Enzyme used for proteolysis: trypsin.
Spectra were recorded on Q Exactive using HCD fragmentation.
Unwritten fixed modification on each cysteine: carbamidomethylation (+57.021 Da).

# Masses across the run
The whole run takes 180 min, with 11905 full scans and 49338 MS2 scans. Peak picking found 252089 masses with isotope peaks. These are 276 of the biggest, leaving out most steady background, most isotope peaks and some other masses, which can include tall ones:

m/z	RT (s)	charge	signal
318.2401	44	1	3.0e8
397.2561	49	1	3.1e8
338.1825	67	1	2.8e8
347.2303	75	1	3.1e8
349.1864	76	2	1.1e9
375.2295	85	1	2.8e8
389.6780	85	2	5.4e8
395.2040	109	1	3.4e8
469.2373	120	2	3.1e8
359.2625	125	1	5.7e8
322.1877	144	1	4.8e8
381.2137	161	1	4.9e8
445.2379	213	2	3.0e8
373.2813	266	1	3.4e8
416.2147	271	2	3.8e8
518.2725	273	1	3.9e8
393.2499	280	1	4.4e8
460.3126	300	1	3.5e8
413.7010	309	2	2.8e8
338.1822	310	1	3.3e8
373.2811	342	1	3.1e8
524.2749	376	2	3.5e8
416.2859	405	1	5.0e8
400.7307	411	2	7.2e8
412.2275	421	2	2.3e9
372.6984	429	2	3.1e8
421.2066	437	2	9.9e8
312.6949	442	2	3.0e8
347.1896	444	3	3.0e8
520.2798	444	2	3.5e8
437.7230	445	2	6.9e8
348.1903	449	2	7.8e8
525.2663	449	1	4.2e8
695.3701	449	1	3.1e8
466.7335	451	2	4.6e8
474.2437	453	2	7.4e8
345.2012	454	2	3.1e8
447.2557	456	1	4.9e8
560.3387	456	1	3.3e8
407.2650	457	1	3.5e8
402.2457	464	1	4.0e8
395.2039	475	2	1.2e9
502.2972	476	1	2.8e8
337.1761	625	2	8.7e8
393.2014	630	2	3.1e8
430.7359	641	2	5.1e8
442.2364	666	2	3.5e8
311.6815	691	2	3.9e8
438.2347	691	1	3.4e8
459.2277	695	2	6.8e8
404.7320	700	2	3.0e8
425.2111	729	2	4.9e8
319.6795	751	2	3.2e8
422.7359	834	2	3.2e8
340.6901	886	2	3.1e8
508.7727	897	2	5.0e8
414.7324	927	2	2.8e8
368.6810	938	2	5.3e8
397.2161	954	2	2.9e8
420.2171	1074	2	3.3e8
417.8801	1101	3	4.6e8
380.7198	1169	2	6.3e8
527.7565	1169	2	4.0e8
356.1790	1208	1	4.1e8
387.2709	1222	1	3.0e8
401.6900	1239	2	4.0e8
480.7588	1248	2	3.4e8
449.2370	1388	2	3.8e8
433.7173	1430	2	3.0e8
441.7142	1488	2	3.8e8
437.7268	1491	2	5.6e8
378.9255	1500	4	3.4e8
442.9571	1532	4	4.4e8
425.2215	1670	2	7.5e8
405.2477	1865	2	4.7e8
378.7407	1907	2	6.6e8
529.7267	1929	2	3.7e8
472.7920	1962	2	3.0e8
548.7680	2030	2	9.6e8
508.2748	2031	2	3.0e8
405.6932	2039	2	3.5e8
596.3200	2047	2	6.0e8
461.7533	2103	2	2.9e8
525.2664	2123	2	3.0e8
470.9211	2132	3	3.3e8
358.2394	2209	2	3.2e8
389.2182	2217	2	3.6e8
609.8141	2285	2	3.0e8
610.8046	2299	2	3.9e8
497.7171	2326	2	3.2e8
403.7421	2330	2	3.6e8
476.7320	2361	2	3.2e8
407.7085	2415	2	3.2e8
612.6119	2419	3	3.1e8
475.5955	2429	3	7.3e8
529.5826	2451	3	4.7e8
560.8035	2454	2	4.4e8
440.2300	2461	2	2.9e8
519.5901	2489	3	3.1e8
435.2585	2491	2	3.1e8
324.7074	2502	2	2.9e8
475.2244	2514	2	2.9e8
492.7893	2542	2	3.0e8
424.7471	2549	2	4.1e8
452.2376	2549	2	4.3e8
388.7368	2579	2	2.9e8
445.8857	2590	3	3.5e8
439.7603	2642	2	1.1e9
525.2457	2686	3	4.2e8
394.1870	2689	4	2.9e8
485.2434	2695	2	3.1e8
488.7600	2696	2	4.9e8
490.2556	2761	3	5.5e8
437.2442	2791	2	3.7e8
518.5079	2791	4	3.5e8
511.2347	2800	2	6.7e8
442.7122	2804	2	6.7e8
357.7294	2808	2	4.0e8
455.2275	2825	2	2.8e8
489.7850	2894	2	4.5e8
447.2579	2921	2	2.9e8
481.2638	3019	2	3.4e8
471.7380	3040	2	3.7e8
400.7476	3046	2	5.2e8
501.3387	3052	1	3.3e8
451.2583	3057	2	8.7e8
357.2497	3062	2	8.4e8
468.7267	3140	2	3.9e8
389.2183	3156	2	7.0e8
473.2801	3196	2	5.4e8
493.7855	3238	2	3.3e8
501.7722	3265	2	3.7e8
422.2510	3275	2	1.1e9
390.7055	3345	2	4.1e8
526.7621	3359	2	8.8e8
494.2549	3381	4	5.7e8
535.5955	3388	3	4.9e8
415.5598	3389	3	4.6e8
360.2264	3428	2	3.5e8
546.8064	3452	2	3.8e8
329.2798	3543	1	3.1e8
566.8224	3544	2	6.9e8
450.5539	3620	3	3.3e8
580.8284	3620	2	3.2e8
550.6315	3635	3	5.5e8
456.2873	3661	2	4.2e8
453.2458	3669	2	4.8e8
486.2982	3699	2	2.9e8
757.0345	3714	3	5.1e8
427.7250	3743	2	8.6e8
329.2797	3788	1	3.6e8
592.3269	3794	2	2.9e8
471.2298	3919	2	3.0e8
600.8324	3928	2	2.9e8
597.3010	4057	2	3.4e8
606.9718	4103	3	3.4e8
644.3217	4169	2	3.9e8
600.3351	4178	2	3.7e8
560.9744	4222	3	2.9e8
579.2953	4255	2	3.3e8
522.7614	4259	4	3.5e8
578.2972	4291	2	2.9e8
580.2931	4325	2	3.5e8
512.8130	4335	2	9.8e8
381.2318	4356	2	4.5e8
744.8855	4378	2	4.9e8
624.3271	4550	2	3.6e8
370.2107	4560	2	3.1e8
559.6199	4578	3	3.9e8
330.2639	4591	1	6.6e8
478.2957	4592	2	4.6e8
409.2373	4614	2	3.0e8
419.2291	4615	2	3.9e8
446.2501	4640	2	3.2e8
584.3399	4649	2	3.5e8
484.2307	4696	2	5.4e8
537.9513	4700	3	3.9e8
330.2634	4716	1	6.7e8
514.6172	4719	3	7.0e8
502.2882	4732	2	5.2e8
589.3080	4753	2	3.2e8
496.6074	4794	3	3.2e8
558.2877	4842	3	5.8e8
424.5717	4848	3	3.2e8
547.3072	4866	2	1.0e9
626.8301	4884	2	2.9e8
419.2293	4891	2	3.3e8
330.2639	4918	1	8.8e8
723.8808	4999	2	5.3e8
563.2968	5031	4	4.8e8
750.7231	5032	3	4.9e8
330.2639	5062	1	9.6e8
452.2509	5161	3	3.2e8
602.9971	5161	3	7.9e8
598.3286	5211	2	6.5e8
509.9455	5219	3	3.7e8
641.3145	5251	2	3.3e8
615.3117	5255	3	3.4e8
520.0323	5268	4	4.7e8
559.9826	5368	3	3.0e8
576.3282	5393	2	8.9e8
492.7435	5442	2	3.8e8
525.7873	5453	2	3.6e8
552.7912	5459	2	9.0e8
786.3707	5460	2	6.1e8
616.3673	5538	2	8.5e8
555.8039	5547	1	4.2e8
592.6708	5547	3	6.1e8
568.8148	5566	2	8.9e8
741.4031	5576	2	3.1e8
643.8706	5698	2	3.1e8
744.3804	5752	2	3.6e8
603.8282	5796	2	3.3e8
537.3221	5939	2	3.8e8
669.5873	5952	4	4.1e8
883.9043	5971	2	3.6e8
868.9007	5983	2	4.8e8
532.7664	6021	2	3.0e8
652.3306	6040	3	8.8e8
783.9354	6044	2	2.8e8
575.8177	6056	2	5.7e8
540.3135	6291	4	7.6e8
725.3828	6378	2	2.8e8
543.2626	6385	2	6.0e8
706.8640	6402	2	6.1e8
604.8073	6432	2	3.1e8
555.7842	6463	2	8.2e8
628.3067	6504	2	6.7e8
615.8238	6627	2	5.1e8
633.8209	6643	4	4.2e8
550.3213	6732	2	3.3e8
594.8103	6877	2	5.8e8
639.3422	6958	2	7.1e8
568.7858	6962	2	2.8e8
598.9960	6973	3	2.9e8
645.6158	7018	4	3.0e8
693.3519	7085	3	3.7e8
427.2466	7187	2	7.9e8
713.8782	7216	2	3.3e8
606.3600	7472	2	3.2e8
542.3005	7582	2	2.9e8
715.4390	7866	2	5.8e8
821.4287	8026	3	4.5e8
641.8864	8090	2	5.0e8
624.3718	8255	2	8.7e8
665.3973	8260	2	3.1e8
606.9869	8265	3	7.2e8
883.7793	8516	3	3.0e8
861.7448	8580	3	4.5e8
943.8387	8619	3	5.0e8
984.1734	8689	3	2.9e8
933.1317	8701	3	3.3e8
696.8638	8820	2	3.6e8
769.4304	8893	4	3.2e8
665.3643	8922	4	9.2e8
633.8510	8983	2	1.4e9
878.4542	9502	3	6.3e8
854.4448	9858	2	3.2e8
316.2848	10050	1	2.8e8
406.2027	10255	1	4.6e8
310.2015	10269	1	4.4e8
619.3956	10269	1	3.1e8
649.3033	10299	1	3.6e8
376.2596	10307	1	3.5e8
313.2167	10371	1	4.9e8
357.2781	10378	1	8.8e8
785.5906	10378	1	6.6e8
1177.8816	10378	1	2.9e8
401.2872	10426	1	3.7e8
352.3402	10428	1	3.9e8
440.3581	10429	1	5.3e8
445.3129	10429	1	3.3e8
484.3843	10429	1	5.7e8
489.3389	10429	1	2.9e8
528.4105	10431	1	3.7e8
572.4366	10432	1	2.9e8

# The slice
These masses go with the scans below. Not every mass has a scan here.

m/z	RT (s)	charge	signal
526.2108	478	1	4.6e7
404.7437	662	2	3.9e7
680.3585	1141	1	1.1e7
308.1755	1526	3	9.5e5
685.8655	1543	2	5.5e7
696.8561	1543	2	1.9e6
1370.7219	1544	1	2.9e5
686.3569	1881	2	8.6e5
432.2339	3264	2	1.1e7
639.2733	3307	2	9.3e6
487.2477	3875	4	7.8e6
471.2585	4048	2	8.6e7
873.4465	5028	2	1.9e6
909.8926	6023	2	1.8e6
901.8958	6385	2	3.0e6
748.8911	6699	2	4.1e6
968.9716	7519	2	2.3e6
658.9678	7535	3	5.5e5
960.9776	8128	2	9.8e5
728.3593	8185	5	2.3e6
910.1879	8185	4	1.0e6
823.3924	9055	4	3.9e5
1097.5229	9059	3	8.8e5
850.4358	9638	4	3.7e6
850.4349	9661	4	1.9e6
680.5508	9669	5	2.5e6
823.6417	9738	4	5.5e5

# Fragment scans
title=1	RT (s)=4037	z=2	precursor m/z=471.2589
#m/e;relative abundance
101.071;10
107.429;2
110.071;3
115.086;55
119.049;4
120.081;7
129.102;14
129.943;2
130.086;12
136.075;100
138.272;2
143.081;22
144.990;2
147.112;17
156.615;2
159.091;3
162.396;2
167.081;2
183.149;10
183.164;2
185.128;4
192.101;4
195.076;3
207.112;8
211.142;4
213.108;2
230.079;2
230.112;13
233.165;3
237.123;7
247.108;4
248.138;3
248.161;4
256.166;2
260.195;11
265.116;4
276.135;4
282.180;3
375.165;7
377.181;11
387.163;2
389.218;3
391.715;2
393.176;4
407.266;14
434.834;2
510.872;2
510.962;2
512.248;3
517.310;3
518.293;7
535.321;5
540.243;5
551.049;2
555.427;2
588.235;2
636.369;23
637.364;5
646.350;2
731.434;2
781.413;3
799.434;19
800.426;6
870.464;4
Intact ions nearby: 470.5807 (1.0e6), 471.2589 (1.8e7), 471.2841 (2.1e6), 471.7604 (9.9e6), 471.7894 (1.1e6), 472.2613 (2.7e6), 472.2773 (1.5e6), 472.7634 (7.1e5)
Best match: AAYTQFLK 99%
Explained peaks:
imm. Q 101.071
a2 115.086
imm. F 120.081
y1-H2O 129.102
y1-NH3 130.086
imm. Y 136.075
b2 143.081
y1 147.112
int TQ 230.112
int YT-CO 237.123
int YT-H2O 247.108
int QF-CO 248.138
y2 260.195
int YT 265.116
int QF 276.135
int YTQ-H2O 375.165
int TQF 377.181
int QFL 389.218
int YTQ 393.176
y3 407.266
y4-H2O 517.310
y4-NH3 518.293
y4 535.321
int YTQF 540.243
y5 636.369
y6-H2O 781.413
y6 799.434
y7 870.464

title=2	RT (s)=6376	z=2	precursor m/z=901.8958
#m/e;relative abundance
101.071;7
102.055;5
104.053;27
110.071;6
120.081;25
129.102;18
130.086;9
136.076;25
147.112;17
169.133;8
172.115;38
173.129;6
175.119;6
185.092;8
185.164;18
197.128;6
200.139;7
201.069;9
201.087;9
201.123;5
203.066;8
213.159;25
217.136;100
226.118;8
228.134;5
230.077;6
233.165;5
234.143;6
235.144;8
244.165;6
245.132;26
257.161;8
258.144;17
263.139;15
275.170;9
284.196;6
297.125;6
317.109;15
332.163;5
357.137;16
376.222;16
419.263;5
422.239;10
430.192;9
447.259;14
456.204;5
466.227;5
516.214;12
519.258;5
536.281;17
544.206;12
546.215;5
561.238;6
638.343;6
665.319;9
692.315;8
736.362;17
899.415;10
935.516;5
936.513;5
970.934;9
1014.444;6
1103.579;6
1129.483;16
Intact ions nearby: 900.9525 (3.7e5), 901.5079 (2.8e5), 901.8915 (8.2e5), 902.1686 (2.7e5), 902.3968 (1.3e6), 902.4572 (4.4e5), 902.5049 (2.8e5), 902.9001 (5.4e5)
Best match: MLSDNIDDYAENFQK 99%
Explained peaks:
imm. Q 101.071
imm. E 102.055
imm. M 104.053
imm. F 120.081
y1-H2O 129.102
y1-NH3 130.086
imm. Y 136.076
y1 147.112
int LS-CO 173.129
int NI-CO 200.139
int AE 201.087
int LS 201.123
int SD 203.066
a2 217.136
int NI 228.134
int DN 230.077
b2 245.132
y2-H2O 257.161
y2-NH3 258.144
y2 275.170
int SDN 317.109
b3 332.163
y3 422.239
int LSDN 430.192
y4-NH3 519.258
y4 536.281
b5-NH3 544.206
b5 561.238
y5 665.319
y6 736.362
y7 899.415
y8 1014.444
y9 1129.483

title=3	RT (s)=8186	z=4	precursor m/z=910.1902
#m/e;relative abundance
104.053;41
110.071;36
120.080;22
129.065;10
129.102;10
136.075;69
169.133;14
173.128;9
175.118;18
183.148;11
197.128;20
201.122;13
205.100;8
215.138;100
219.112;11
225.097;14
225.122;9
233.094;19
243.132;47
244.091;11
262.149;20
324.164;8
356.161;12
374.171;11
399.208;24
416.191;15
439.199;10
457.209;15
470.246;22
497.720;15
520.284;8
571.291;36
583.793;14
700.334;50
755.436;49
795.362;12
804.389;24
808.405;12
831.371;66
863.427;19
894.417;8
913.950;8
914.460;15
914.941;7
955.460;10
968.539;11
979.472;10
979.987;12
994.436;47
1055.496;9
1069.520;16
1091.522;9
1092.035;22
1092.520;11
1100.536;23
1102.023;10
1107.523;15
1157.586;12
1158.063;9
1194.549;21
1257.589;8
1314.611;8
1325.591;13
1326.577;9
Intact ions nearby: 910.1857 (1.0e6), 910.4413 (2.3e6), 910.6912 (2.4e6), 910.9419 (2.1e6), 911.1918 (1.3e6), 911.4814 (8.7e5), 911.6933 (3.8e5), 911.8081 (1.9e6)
Best match: EIMTPVSHVAGITQHQNLQDIMSLYMETAHSR 90%
Explained peaks:
imm. M 104.053
imm. H 110.071
int AG 129.065
imm. Y 136.075
int PV-CO 169.133
int SL-CO 173.128
y1 175.118
int PV 197.128
int SL 201.122
int MT-CO 205.100
a2 215.138
int SH 225.097
b2-H2O 225.122
int MT 233.094
b2 243.132
int QD 244.091
y2 262.149
int VSH 324.164
b3-H2O 356.161
b3 374.171
y3 399.208
y7²⁺ 416.191
b4-H2O 457.209
y4 470.246
y8²⁺ 497.720
int PVSHV 520.284
y5 571.291
y6 700.334
y7 831.371
b17-NH3²⁺ 913.950
y8 994.436
b20²⁺ 1100.536
y9 1107.523
y10 1194.549
y11 1325.591

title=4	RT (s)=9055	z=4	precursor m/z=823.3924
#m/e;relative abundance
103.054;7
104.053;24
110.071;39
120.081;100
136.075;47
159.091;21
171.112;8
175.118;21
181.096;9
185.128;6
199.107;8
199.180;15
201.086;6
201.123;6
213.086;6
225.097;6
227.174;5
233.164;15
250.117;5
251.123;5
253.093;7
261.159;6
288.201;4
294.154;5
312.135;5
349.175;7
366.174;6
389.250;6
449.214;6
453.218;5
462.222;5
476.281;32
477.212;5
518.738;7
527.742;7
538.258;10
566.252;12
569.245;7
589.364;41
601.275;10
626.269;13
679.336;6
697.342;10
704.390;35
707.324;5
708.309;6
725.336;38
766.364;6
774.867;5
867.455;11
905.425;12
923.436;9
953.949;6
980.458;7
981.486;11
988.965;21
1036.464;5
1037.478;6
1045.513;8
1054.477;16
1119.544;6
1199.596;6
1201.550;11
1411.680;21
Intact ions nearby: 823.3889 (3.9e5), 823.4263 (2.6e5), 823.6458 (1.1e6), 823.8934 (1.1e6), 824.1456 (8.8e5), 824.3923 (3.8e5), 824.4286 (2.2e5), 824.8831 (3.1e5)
Best match: CTGLHGVPTMFIAELDHPDFANYDLSTLR 99%
Explained peaks:
imm. M 104.053
imm. H 110.071
imm. F 120.081
imm. Y 136.075
int GL 171.112
y1 175.118
int PT-H2O 181.096
int IA 185.128
int PT 199.107
int AE 201.086
int LS 201.123
int PD 213.086
int DH-CO 225.097
int FI-CO 233.164
int DH 253.093
int FI 261.159
y2 288.201
int HGV 294.154
int LDH 366.174
y3 389.250
b9-H2O²⁺ 453.218
b9²⁺ 462.222
y4 476.281
int PTMF 477.212
b10-H2O²⁺ 518.738
b10²⁺ 527.742
b5 569.245
y5 589.364
b11²⁺ 601.275
b6 626.269
y18³⁺ 697.342
y6 704.390
b7-H2O 707.324
b7 725.336
y13-NH3²⁺ 766.364
y13²⁺ 774.867
y7 867.455
b9-H2O 905.425
b9 923.436
y17-NH3²⁺ 980.458
b18²⁺ 988.965
b10-H2O 1036.464
b19-H2O²⁺ 1037.478
y18²⁺ 1045.513
b10 1054.477
y10 1199.596
b11 1201.550
y12 1411.680

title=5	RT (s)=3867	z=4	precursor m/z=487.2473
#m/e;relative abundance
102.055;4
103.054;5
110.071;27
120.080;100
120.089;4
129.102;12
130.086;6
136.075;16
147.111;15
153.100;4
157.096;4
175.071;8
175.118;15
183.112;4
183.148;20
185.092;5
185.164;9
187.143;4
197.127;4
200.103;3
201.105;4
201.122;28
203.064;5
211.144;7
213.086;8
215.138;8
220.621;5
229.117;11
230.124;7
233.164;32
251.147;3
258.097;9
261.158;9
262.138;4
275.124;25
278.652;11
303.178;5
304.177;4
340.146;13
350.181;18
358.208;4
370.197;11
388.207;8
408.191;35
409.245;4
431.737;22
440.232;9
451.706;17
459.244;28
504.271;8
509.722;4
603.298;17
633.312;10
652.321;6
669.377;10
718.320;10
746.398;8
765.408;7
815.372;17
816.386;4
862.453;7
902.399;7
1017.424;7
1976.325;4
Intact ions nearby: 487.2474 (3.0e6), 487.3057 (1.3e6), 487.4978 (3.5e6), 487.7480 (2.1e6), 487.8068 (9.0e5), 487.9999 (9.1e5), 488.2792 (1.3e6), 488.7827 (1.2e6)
Best match: HHIAPLFIDSPDYHQR 99%
Explained peaks:
imm. H 110.071
imm. F 120.080
imm. Y 136.075
int SP-CO 157.096
int DS-CO 175.071
y1 175.118
int PL-CO 183.148
int SP 185.092
int ID-CO 201.122
int DS 203.064
int PL 211.144
int PD 213.086
y3²⁺ 220.621
int ID 229.117
b4²⁺ 230.124
int LF-CO 233.164
int HI 251.147
int LF 261.158
b2 275.124
b5²⁺ 278.652
y2 303.178
int PLF 358.208
b3-H2O 370.197
b3 388.207
y6²⁺ 408.191
y3 440.232
y7²⁺ 451.706
b4 459.244
y4 603.298
b6 669.377
y5 718.320
y6 815.372
y7 902.399
y8 1017.424

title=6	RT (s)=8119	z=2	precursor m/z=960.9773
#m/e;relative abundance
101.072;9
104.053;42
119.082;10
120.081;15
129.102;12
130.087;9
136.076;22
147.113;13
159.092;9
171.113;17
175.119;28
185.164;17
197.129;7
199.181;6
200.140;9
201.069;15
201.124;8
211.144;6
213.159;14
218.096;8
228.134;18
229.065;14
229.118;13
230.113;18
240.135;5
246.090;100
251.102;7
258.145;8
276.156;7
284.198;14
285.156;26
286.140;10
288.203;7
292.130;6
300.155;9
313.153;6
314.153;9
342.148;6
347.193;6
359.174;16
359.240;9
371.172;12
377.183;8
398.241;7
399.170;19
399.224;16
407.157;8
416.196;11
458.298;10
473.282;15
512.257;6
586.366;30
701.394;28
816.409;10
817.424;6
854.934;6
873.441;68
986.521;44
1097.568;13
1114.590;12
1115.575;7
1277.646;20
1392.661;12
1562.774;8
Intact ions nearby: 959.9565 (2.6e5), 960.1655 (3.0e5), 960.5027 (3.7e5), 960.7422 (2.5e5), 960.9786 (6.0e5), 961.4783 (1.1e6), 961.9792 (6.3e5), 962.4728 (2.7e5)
Best match: MNLGLDYQLGDDINALR 99%
Explained peaks:
imm. Q 101.072
imm. M 104.053
imm. Y 136.076
int LG 171.113
y1 175.119
int NL-CO 200.140
int LD-CO 201.124
a2 218.096
int NL 228.134
b2-NH3 229.065
int LD 229.118
b2 246.090
int LGL 284.198
int NLG 285.156
int GLD 286.140
y2 288.203
int YQ 292.130
b3-NH3 342.148
b3 359.174
y3 359.240
int NLGL 398.241
b4-NH3 399.170
int LGLD 399.224
int DYQ 407.157
b4 416.196
y4 473.282
b5-NH3 512.257
y5 586.366
y6 701.394
y8 873.441
y9 986.521
y10 1114.590
y11 1277.646
y12 1392.661
y14 1562.774

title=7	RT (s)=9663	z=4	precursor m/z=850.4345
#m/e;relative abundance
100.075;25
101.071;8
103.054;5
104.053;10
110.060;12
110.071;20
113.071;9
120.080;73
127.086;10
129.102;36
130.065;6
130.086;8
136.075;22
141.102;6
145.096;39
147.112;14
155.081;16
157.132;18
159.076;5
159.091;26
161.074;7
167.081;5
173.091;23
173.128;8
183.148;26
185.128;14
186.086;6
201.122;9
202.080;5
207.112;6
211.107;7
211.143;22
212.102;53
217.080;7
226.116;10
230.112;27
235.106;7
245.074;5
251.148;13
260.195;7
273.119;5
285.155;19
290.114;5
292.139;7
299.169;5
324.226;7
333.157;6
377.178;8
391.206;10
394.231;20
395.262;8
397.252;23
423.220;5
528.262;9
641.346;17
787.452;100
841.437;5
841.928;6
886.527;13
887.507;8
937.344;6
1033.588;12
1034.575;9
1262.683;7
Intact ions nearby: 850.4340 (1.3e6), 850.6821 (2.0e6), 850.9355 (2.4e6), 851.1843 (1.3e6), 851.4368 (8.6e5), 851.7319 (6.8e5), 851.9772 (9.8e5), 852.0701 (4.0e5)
Best match: ATGMTDEDFNKPIIAIANSFTQFVPGHVHLK 90%
Explained peaks:
imm. Q 101.071
imm. M 104.053
imm. H 110.071
imm. F 120.080
y1-H2O 129.102
y1-NH3 130.086
a2 145.096
y1 147.112
b2-H2O 155.081
int IA-CO 157.132
int TG 159.076
b2 173.091
int PI-CO 183.148
int IA 185.128
int AN 186.086
int NS 202.080
int SF-CO 207.112
int PI 211.143
b3-H2O 212.102
int TD 217.080
b3 230.112
int SF 235.106
int DE 245.074
int HL 251.148
y2 260.195
int ANS 273.119
int TGM 290.114
int PGH 292.139
int IAN 299.169
int PII 324.226
int FTQ 377.178
int VPGH 391.206
y7²⁺ 394.231
int PIIA 395.262
y3 397.252
int PGHVH 528.262
int PGHVHL 641.346
y7 787.452
y15²⁺ 841.437
y8 886.527
y9 1033.588
y11 1262.683

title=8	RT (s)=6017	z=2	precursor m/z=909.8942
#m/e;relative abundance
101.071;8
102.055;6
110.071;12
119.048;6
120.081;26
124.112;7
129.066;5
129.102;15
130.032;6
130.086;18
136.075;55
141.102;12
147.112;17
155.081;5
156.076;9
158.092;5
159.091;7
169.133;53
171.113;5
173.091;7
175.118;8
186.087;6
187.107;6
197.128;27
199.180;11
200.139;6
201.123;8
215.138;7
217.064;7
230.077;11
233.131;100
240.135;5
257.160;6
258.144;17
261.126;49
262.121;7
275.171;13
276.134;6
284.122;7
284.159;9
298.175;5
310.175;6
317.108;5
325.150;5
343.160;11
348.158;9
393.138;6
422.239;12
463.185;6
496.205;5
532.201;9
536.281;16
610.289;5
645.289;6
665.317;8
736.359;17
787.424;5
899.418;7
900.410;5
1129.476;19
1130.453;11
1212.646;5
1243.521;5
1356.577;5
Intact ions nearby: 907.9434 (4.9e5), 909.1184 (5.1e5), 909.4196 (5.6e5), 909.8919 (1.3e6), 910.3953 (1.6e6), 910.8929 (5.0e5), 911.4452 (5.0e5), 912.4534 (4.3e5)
Compared with scan 2, the neutral mass is about 16.00 Da heavier. Shared peaks include scan 2's y1, y2, y3, y4, y6, y7 and y9. Shifted by that mass: scan 2's b2 to 261.126, b3 to 348.158.
Best match: M(ox)LSDNIDDYAENFQK 99%
Explained peaks:
imm. Q 101.071
imm. E 102.055
imm. F 120.081
y1-H2O 129.102
y1-NH3 130.086
imm. Y 136.075
y1 147.112
b2-CH4SO 197.128
int LS 201.123
int DN 230.077
a2 233.131
y2-H2O 257.160
y2-NH3 258.144
b2 261.126
y2 275.171
int FQ 276.134
b3-CH4SO 284.159
int SDN 317.108
int DNI 343.160
b3 348.158
y3 422.239
b4 463.185
y4 536.281
y6 736.359
y7 899.418
y9 1129.476

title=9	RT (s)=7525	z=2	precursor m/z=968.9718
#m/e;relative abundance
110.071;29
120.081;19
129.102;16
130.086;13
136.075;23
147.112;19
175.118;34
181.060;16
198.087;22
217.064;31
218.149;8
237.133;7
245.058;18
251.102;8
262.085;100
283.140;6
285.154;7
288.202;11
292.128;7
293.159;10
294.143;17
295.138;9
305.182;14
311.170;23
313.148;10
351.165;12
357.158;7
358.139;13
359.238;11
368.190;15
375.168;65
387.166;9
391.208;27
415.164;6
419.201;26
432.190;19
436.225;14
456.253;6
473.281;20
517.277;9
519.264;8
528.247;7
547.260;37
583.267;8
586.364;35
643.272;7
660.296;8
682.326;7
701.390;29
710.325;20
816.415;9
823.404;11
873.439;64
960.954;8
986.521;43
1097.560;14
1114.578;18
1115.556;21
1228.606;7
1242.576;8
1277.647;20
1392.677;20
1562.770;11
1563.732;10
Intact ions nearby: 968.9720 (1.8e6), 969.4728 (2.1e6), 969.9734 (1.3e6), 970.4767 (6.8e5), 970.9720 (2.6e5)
Against scan 6, the neutral mass is about 15.99 Da heavier. Recurring here: scan 6's y5, y6, y8, y9, y10, y11, y12 and y14. Shifted by that mass: that scan's b2 to 262.085, b3 to 375.168, b4 to 432.190.
Best match: M(ox)NLGLDYQLGDDINALR 98%
Explained peaks:
imm. Y 136.075
y1 175.118
b2-CH4SO 198.087
b2-NH3 245.058
b2 262.085
int NLG 285.154
y2 288.202
int YQ 292.128
b3-CH4SO 311.170
b3-H2O 357.158
b3-NH3 358.139
y3 359.238
b4-CH4SO 368.190
b3 375.168
b4-NH3 415.164
b4 432.190
y4-NH3 456.253
y4 473.281
b5-NH3 528.247
y5 586.364
b6-NH3 643.272
b6 660.296
y6 701.390
y7 816.415
y8 873.439
y9 986.521
y10-NH3 1097.560
y10 1114.578
y11 1277.647
y12 1392.677
y14 1562.770

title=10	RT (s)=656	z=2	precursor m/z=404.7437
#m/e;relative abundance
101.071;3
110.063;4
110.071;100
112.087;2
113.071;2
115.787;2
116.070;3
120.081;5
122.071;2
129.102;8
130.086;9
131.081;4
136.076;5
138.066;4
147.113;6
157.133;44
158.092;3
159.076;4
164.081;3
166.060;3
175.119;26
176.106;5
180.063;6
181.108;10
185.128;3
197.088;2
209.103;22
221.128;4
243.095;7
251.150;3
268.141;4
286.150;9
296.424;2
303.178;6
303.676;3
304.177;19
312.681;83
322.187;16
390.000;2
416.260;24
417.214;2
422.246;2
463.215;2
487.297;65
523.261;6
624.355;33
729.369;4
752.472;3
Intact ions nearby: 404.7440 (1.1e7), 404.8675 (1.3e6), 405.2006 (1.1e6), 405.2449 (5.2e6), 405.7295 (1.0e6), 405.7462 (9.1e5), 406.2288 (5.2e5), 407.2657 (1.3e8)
Best match: AIHAIQR 85%; alternatively none of these 15%
Explained peaks:
imm. Q 101.071
imm. H 110.071
imm. R-NH3 112.087
a2 157.133
y1-NH3 158.092
y1 175.119
int HA-CO 181.108
b2 185.128
int HA 209.103
int IH 251.150
y2-NH3 286.150
y2 303.178
b3-H2O 304.177
y5²⁺ 312.681
b3 322.187
y3 416.260
y4 487.297
y5 624.355

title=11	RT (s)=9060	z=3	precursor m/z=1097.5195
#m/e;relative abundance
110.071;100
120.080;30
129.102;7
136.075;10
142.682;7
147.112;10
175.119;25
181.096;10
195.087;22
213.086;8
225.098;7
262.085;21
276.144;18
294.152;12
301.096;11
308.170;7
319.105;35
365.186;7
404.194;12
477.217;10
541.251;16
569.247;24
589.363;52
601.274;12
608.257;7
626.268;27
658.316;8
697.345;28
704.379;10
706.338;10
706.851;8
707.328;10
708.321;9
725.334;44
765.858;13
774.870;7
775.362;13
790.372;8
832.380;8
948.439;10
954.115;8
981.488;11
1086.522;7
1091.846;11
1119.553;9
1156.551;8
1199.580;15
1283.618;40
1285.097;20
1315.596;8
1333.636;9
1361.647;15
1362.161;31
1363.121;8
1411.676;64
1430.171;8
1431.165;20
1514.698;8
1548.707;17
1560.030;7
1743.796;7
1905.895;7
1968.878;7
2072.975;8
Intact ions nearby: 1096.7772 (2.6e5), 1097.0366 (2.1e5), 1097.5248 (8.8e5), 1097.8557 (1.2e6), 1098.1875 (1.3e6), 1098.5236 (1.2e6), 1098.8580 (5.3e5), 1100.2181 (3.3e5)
Same neutral mass as scan 4, at another charge and at about the same time. The peaks in common include scan 4's b7, b11²⁺, y1, y5, y6, y10, y12 and y13²⁺.
Best match: CTGLHGVPTMFIAELDHPDFANYDLSTLR 99%
Explained peaks:
imm. H 110.071
imm. F 120.080
imm. Y 136.075
y1 175.119
int HG 195.087
int PD 213.086
b2 262.085
int HGV 294.152
b3-H2O 301.096
int GLH 308.170
b3 319.105
int PTMF 477.217
a5 541.251
b5 569.247
y5 589.363
b11²⁺ 601.274
b6-H2O 608.257
b6 626.268
y12-H2O²⁺ 697.345
y6 704.379
y12²⁺ 706.338
b7-H2O 707.328
b7 725.334
y13-H2O²⁺ 765.858
y13²⁺ 774.870
y14²⁺ 832.380
y8 981.488
precursor-NH3³⁺ 1091.846
y10 1199.580
y22²⁺ 1283.618
b23-H2O²⁺ 1285.097
y24²⁺ 1361.647
y12 1411.676
y25²⁺ 1430.171
b14 1514.698
y13 1548.707
y16 1905.895
y18-NH3 2072.975

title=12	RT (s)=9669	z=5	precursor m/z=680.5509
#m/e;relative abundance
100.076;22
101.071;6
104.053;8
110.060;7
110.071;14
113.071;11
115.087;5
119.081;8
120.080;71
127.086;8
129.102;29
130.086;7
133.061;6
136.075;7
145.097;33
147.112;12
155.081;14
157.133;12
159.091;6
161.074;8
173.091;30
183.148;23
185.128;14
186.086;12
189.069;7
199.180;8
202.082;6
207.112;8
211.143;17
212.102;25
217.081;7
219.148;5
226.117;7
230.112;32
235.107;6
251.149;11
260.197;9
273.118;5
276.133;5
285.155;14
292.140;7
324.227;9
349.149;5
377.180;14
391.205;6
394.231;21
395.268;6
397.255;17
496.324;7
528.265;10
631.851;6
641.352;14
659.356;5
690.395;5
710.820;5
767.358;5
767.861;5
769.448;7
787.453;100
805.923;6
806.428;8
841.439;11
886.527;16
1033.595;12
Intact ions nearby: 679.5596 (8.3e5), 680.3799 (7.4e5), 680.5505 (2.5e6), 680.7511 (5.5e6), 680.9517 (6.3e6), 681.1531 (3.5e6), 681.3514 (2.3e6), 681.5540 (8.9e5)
Same neutral mass as scan 7, at another charge and at about the same time. Shared peaks include scan 7's y1, y2, y3, y7, y7²⁺, y8, y9 and y15²⁺.
Best match: ATGMTDEDFNKPIIAIANSFTQFVPGHVHLK 99%
Explained peaks:
imm. Q 101.071
imm. M 104.053
imm. H 110.071
imm. F 120.080
y1-H2O 129.102
y1-NH3 130.086
a2 145.097
y1 147.112
b2-H2O 155.081
int IA-CO 157.133
int GM-CO 161.074
b2 173.091
int PI-CO 183.148
int IA 185.128
int AN 186.086
int GM 189.069
int NS 202.082
int SF-CO 207.112
int PI 211.143
b3-H2O 212.102
int TD 217.081
b3 230.112
int SF 235.107
int HL 251.149
y2 260.197
int ANS 273.118
int QF 276.133
int PGH 292.140
int PII 324.227
int NSF 349.149
int FTQ 377.180
int VPGH 391.205
y7²⁺ 394.231
y3 397.255
y4 496.324
int PGHVH 528.265
y11²⁺ 631.851
int PGHVHL 641.352
y6 690.395
b13²⁺ 710.820
b14²⁺ 767.358
b14²⁺+i 767.861
y7 787.453
y14²⁺ 805.923
y14²⁺+i 806.428
y15²⁺ 841.439
y8 886.527
y9 1033.595

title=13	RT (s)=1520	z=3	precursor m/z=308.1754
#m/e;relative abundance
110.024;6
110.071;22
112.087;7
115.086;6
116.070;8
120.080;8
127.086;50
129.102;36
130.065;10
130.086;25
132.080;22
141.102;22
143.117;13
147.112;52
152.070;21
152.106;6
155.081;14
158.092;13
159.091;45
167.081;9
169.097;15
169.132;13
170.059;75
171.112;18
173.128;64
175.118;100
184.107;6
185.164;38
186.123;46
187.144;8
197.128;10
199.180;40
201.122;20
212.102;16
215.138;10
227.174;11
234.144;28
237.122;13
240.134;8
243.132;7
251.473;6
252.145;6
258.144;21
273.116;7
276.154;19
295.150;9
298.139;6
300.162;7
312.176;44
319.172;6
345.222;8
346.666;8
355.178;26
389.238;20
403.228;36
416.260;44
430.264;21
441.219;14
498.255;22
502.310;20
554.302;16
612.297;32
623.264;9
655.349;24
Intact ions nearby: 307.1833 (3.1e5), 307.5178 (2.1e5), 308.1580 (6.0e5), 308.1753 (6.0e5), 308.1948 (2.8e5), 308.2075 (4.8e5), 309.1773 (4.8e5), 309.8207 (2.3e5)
Best match: LGPTLEHR 99%
Explained peaks:
imm. H 110.071
imm. R-NH3 112.087
a2 143.117
y1-NH3 158.092
b2 171.112
y1 175.118
y6³⁺ 251.473
y2-NH3 295.150
y2 312.176
y5-H2O²⁺ 319.172
y3 441.219
y4 554.302
y5 655.349

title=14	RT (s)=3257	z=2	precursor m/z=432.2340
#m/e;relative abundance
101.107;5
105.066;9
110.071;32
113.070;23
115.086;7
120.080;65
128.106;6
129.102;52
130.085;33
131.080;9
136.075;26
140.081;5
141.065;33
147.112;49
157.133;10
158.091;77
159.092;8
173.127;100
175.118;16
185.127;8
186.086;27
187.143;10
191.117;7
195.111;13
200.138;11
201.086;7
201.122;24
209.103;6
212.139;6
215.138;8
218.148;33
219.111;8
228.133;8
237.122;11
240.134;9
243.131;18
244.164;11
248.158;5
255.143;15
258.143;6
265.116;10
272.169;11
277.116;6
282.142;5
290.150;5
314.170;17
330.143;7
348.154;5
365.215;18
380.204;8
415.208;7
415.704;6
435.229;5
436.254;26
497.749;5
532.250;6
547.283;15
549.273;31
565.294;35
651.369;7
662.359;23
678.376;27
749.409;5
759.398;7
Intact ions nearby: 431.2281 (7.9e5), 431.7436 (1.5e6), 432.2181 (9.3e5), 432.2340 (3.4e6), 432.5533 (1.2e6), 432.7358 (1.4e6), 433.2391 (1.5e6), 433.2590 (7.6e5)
Best match: NALEAFAK 99%
Explained peaks:
imm. K 101.107
imm. F 120.080
y1-H2O 129.102
y1-NH3 130.085
y1 147.112
a2 158.091
b2 186.086
y2-H2O 200.138
y2-NH3 201.122
y2 218.148
b3-NH3 282.142
int AFA 290.150
int ALE 314.170
int EAF-H2O 330.143
int EAF 348.154
y3 365.215
y4 436.254
y5-H2O 547.283
y5 565.294
y6 678.376
y7 749.409

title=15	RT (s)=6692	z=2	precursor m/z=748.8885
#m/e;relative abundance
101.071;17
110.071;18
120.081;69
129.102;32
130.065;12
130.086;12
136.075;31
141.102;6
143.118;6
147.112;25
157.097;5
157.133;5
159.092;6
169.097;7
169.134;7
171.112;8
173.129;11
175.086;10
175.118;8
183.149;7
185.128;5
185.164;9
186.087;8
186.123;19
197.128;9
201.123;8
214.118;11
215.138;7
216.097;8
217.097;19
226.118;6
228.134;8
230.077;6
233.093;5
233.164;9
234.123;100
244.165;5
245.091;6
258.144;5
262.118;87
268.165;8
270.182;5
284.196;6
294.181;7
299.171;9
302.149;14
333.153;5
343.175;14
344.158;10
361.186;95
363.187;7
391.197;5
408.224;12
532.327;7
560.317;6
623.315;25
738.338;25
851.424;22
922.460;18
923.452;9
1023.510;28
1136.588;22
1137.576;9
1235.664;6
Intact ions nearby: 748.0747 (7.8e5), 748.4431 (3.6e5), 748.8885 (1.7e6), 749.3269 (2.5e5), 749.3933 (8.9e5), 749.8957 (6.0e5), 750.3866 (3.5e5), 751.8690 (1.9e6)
Best match: NFVLTAIDSQNFK 99%
Explained peaks:
imm. Q 101.071
imm. F 120.081
y1-H2O 129.102
y1-NH3 130.086
y1 147.112
int AI-CO 157.133
int AI 185.128
int LT-H2O 197.128
int LT 215.138
int SQ 216.097
a2 234.123
b2-NH3 245.091
b2 262.118
y2 294.181
b3-H2O 343.175
b3-NH3 344.158
b3 361.186
y3-NH3 391.197
y3 408.224
y5 623.315
y6 738.338
y7 851.424
y8 922.460
y9 1023.510
y10 1136.588
y11 1235.664

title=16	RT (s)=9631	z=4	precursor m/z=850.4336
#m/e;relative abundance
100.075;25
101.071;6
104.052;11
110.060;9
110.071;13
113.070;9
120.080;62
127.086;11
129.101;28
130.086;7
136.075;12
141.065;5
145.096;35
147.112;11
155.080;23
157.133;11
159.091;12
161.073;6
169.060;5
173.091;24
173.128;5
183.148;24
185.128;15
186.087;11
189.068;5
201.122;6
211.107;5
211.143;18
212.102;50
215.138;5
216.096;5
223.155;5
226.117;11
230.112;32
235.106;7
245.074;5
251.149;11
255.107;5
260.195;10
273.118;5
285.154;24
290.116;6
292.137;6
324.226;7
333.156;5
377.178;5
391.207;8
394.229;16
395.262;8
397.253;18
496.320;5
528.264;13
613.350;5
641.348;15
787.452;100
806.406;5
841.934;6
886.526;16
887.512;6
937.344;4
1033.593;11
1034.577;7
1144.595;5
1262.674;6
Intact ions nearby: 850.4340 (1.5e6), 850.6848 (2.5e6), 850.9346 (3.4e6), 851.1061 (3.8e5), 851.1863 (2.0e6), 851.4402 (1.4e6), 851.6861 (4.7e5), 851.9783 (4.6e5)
Same precursor as scan 7. The peaks in common include scan 7's b3, y1, y2, y3, y7, y7²⁺, y8 and y9.
Best match: ATGMTDEDFNKPIIAIANSFTQFVPGHVHLK 90%
Explained peaks:
imm. Q 101.071
imm. M 104.052
imm. H 110.071
imm. F 120.080
y1-H2O 129.101
y1-NH3 130.086
a2 145.096
y1 147.112
b2-H2O 155.080
int IA-CO 157.133
int GM-CO 161.073
b2 173.091
int PI-CO 183.148
int IA 185.128
int AN 186.087
int GM 189.068
int PI 211.143
b3-H2O 212.102
int HL-CO 223.155
b3 230.112
int SF 235.106
int DE 245.074
int HL 251.149
int ANS-H2O 255.107
y2 260.195
int ANS 273.118
int TGM 290.116
int PGH 292.137
int PII 324.226
int FTQ 377.178
int VPGH 391.207
y7²⁺ 394.229
int PIIA 395.262
y3 397.253
y4 496.320
int PGHVH 528.264
int PGHVHL 641.348
y7 787.452
y8 886.526
y9 1033.593

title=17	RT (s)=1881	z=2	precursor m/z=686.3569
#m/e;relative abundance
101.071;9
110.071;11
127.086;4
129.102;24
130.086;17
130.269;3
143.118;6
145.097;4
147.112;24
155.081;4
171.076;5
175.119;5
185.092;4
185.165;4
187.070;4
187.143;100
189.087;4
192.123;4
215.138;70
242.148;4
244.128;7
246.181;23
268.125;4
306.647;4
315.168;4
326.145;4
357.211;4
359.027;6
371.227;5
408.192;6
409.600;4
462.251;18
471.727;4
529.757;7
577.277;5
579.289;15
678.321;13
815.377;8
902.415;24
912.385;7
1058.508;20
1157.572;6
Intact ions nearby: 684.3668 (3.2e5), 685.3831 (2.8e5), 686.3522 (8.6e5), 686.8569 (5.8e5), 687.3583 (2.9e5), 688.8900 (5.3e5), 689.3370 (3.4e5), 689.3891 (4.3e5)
Best match: TLVGVSHTN(deam)SEVK 99%
Explained peaks:
imm. H 110.071
y1-H2O 129.102
y1-NH3 130.086
y1 147.112
a2 187.143
b2 215.138
int GVS 244.128
y2 246.181
int SHT 326.145
y3-H2O 357.211
b4 371.227
y7²⁺ 408.192
y4 462.251
y10²⁺ 529.757
y5 577.277
y11²⁺ 579.289
y6 678.321
y7 815.377
y8 902.415
y10 1058.508
y11 1157.572

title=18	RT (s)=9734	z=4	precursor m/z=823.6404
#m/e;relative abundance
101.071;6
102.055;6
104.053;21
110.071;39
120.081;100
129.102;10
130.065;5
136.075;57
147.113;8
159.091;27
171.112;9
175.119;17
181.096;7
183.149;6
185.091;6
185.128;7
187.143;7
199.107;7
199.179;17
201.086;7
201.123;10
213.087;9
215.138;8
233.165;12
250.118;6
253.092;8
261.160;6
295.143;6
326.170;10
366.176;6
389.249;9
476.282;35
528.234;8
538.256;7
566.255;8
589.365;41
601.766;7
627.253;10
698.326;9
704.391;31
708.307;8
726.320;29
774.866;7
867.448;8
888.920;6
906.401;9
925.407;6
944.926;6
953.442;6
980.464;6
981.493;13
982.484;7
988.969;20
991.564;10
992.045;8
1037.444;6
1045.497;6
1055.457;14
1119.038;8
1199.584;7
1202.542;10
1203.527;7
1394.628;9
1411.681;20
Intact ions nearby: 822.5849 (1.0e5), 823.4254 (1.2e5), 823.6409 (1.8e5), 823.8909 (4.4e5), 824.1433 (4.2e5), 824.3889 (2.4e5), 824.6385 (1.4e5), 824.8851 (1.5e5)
Best match: CTGLHGVPTMFIAELDHPDFANYDLSTLR selected as M+1 99%
Explained peaks:
imm. E 102.055
imm. M 104.053
imm. H 110.071
imm. F 120.081
imm. Y 136.075
int GL 171.112
y1 175.119
int PT-H2O 181.096
int PD-CO 185.091
int IA 185.128
int TL-CO 187.143
int PT 199.107
int AE 201.086
int LS 201.123
int PD 213.087
int TL 215.138
int FI-CO 233.165
int DH 253.092
int FI 261.160
int LDH 366.176
y3 389.249
y4 476.282
y5 589.365
y6 704.391
y13²⁺ 774.866
y7 867.448
y15²⁺ 888.920
y16-NH3²⁺ 944.926
y16²⁺ 953.442
y17-NH3²⁺ 980.464
y8 981.493
b18²⁺ 988.969
y18²⁺ 1045.497
y19²⁺ 1119.038
y10 1199.584
b22-H2O²⁺ 1203.527
y12-NH3 1394.628
y12 1411.681

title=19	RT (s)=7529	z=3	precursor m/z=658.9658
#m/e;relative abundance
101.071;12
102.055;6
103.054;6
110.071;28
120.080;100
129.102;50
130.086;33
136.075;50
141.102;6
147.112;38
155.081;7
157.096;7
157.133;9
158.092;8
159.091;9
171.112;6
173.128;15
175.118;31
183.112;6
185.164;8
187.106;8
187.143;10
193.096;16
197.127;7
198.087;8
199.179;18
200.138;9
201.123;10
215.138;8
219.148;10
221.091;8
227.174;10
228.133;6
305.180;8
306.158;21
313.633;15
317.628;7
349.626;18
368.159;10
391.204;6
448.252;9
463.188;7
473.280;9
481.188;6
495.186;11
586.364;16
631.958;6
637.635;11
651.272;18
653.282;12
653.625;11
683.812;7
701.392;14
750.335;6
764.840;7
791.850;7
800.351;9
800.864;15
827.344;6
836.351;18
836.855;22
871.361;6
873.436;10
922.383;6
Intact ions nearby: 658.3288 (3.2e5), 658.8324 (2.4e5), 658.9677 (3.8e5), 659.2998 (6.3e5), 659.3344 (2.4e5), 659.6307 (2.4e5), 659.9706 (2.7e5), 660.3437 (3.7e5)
Best match: M(ox)NLGLDYQLGDDINALR, carrying a calcium ion in place of two protons (+37.947 Da) at an undetermined site 40%; alternatively none of these 60%
Explained peaks:
imm. Q 101.071
imm. Y 136.075
y1-NH3 158.092
y1 175.118
b2-CH4SO 198.087
y4 473.280
y5 586.364
precursor-CH4SO³⁺ 637.635
precursor-NH3³⁺ 653.282
y6 701.392
y14-H2O²⁺ 791.850
y14²⁺ 800.864
y8 873.436

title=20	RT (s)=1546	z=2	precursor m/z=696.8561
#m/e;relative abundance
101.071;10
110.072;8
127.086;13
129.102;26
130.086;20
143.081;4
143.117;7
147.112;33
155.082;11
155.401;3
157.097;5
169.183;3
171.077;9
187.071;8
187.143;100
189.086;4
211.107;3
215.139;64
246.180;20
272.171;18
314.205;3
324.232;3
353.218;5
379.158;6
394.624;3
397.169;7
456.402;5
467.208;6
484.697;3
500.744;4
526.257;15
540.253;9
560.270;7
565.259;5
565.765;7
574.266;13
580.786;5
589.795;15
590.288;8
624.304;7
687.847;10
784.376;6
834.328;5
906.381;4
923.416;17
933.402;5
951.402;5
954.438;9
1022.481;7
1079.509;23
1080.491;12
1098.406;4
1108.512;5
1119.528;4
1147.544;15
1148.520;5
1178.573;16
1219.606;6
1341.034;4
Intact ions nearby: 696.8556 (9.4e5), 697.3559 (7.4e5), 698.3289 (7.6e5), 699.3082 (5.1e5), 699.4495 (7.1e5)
Compared with scan 17, the neutral mass is about 21.00 Da heavier. Shared peaks include that scan's b2, y1 and y2. Shifted by that mass, divided by the ion's charge: that scan's y8 to 923.416, y10 to 1079.509, y10²⁺ to 540.253, y11 to 1178.573, y11²⁺ to 589.795.
Best match: TLVGVSHTNSEVK and a sodium ion in place of a proton (+21.982 Da), position not fixed by the fragments 90%
Explained peaks:
imm. H 110.072
y1-H2O 129.102
y1-NH3 130.086
y1 147.112
int VG 157.097
a2 187.143
b2 215.139
y2 246.180
b3 314.205
b4-H2O 353.218
y4-NH3 467.208
y10²⁺ 540.253
b11-H2O²⁺ 565.259
b11-NH3²⁺ 565.765
b11²⁺ 574.266
y11-H2O²⁺ 580.786
y11²⁺ 589.795
precursor-H2O²⁺ 687.847
y8-NH3 906.381
y8 923.416
y9 1022.481
y10 1079.509
b11 1147.544
y11 1178.573

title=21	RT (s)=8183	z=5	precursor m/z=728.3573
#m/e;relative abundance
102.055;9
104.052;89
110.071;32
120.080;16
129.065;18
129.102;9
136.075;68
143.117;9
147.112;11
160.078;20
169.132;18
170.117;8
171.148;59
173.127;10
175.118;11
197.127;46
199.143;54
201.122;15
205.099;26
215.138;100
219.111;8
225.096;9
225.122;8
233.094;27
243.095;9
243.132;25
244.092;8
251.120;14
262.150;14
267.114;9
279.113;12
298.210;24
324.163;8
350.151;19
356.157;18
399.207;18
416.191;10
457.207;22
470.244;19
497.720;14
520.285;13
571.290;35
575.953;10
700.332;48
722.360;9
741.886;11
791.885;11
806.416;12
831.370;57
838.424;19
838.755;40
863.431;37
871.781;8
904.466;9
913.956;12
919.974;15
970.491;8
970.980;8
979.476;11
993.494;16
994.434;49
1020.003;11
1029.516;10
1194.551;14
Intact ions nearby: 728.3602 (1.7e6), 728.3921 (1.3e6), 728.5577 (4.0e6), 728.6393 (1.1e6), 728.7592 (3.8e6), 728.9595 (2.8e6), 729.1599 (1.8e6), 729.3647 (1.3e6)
The same neutral mass as scan 3, in a different charge state and at about the same time. Shared peaks include that scan's y4, y5, y6, y7, y7²⁺, y8, y8²⁺ and y10.
Best match: EIMTPVSHVAGITQHQNLQDIMSLYMETAHSR 90%
Explained peaks:
a1 102.055
imm. M 104.052
imm. H 110.071
int AG 129.065
imm. Y 136.075
int PV-CO 169.132
int SL-CO 173.127
y1 175.118
int PV 197.127
int SL 201.122
int MT-CO 205.099
a2 215.138
int SH 225.096
b2-H2O 225.122
int MT 233.094
b2 243.132
int QD 244.092
y2 262.150
int VSH 324.163
b3-H2O 356.157
y3 399.207
y7²⁺ 416.191
b4-H2O 457.207
y4 470.244
y8²⁺ 497.720
int PVSHV 520.285
y5 571.290
y6 700.332
y7 831.370
y8 994.434
y10 1194.551

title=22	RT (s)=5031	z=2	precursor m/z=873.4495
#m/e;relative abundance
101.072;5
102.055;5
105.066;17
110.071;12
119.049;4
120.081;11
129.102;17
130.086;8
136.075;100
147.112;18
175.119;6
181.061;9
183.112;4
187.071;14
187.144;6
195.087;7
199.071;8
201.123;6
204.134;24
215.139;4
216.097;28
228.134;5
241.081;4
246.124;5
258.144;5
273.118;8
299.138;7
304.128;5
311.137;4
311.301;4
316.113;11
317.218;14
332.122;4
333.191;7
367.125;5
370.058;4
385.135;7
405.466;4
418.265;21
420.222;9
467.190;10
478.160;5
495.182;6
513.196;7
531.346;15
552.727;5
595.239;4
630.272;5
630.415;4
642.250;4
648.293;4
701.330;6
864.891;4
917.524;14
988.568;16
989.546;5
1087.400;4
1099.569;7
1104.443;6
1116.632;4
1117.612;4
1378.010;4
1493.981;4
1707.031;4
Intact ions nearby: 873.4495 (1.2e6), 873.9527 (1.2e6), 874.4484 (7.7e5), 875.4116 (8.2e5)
Best match: SQGEEVQAGETVLTIGK 99%
Explained peaks:
imm. Q 101.072
imm. E 102.055
y1-H2O 129.102
y1-NH3 130.086
y1 147.112
b2-NH3 199.071
y2 204.134
b2 216.097
b3 273.118
int GEE 316.113
y3 317.218
b4-NH3 385.135
y4 418.265
b5-H2O 513.196
y5 531.346
b6 630.272
y6 630.415
y9 917.524
y10 988.568
y11 1116.632

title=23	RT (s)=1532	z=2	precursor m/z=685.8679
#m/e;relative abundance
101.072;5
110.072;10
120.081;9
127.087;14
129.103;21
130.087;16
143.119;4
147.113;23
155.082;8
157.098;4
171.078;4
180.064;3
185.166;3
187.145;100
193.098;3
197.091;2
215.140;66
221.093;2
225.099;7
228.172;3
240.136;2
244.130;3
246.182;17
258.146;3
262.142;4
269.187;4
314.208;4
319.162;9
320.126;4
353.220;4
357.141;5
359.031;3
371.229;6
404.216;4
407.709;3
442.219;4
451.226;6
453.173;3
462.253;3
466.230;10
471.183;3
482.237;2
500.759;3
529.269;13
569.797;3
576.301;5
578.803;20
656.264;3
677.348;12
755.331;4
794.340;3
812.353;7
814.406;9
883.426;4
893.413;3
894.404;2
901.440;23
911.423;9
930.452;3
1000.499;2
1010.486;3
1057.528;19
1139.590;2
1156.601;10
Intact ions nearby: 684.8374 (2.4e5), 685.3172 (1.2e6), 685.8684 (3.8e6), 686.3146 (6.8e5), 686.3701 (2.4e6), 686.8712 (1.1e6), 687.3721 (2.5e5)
Against scan 17, this peptide measures about 0.98 Da lighter. Shared peaks include scan 17's b2, b4, y1, y2 and y4. Moved by the same mass, divided by the ion's charge: that scan's y5 to 576.301, y6 to 677.348, y7 to 814.406, y7²⁺ to 407.709, y8 to 901.440.
Best match: TLVGVSHTNSEVK 99%
Explained peaks:
imm. H 110.072
y1-H2O 129.103
y1-NH3 130.087
y1 147.113
int VG 157.098
a2 187.145
b2 215.140
int SH 225.099
y2-H2O 228.172
int GVS 244.130
y2 246.182
b3 314.208
b4-H2O 353.220
b4 371.229
y7²⁺ 407.709
y8-H2O²⁺ 442.219
y8²⁺ 451.226
y4 462.253
y9²⁺ 500.759
y10²⁺ 529.269
y11-H2O²⁺ 569.797
y5 576.301
y11²⁺ 578.803
y6 677.348
y7 814.406
y8-H2O 883.426
y8 901.440
y9 1000.499
y10 1057.528
y11 1156.601

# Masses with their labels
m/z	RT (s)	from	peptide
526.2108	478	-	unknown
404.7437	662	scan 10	AIHAIQR
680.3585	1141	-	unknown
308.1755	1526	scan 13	LGPTLEHR
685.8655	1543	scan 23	TLVGVSHTNSEVK
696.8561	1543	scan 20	TLVGVSHTNSEVK + a sodium ion in place of a proton (+21.982 Da) (site open)
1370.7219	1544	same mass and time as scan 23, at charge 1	TLVGVSHTNSEVK
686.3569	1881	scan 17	TLVGVSHTN(deam)SEVK
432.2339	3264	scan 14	NALEAFAK
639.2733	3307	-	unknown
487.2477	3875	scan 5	HHIAPLFIDSPDYHQR
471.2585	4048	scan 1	AAYTQFLK
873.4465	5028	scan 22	SQGEEVQAGETVLTIGK
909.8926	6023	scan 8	M(ox)LSDNIDDYAENFQK
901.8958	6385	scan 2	MLSDNIDDYAENFQK
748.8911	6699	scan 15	NFVLTAIDSQNFK
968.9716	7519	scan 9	M(ox)NLGLDYQLGDDINALR
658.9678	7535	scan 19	M(ox)NLGLDYQLGDDINALR with a calcium ion in place of two protons (+37.947 Da); the site is not settled (only a guess)
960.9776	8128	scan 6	MNLGLDYQLGDDINALR
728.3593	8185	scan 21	EIMTPVSHVAGITQHQNLQDIMSLYMETAHSR
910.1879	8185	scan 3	EIMTPVSHVAGITQHQNLQDIMSLYMETAHSR
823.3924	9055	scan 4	CTGLHGVPTMFIAELDHPDFANYDLSTLR
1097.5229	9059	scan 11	CTGLHGVPTMFIAELDHPDFANYDLSTLR
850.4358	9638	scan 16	ATGMTDEDFNKPIIAIANSFTQFVPGHVHLK
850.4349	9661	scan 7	ATGMTDEDFNKPIIAIANSFTQFVPGHVHLK
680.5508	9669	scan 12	ATGMTDEDFNKPIIAIANSFTQFVPGHVHLK
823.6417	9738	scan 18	CTGLHGVPTMFIAELDHPDFANYDLSTLR selected as M+1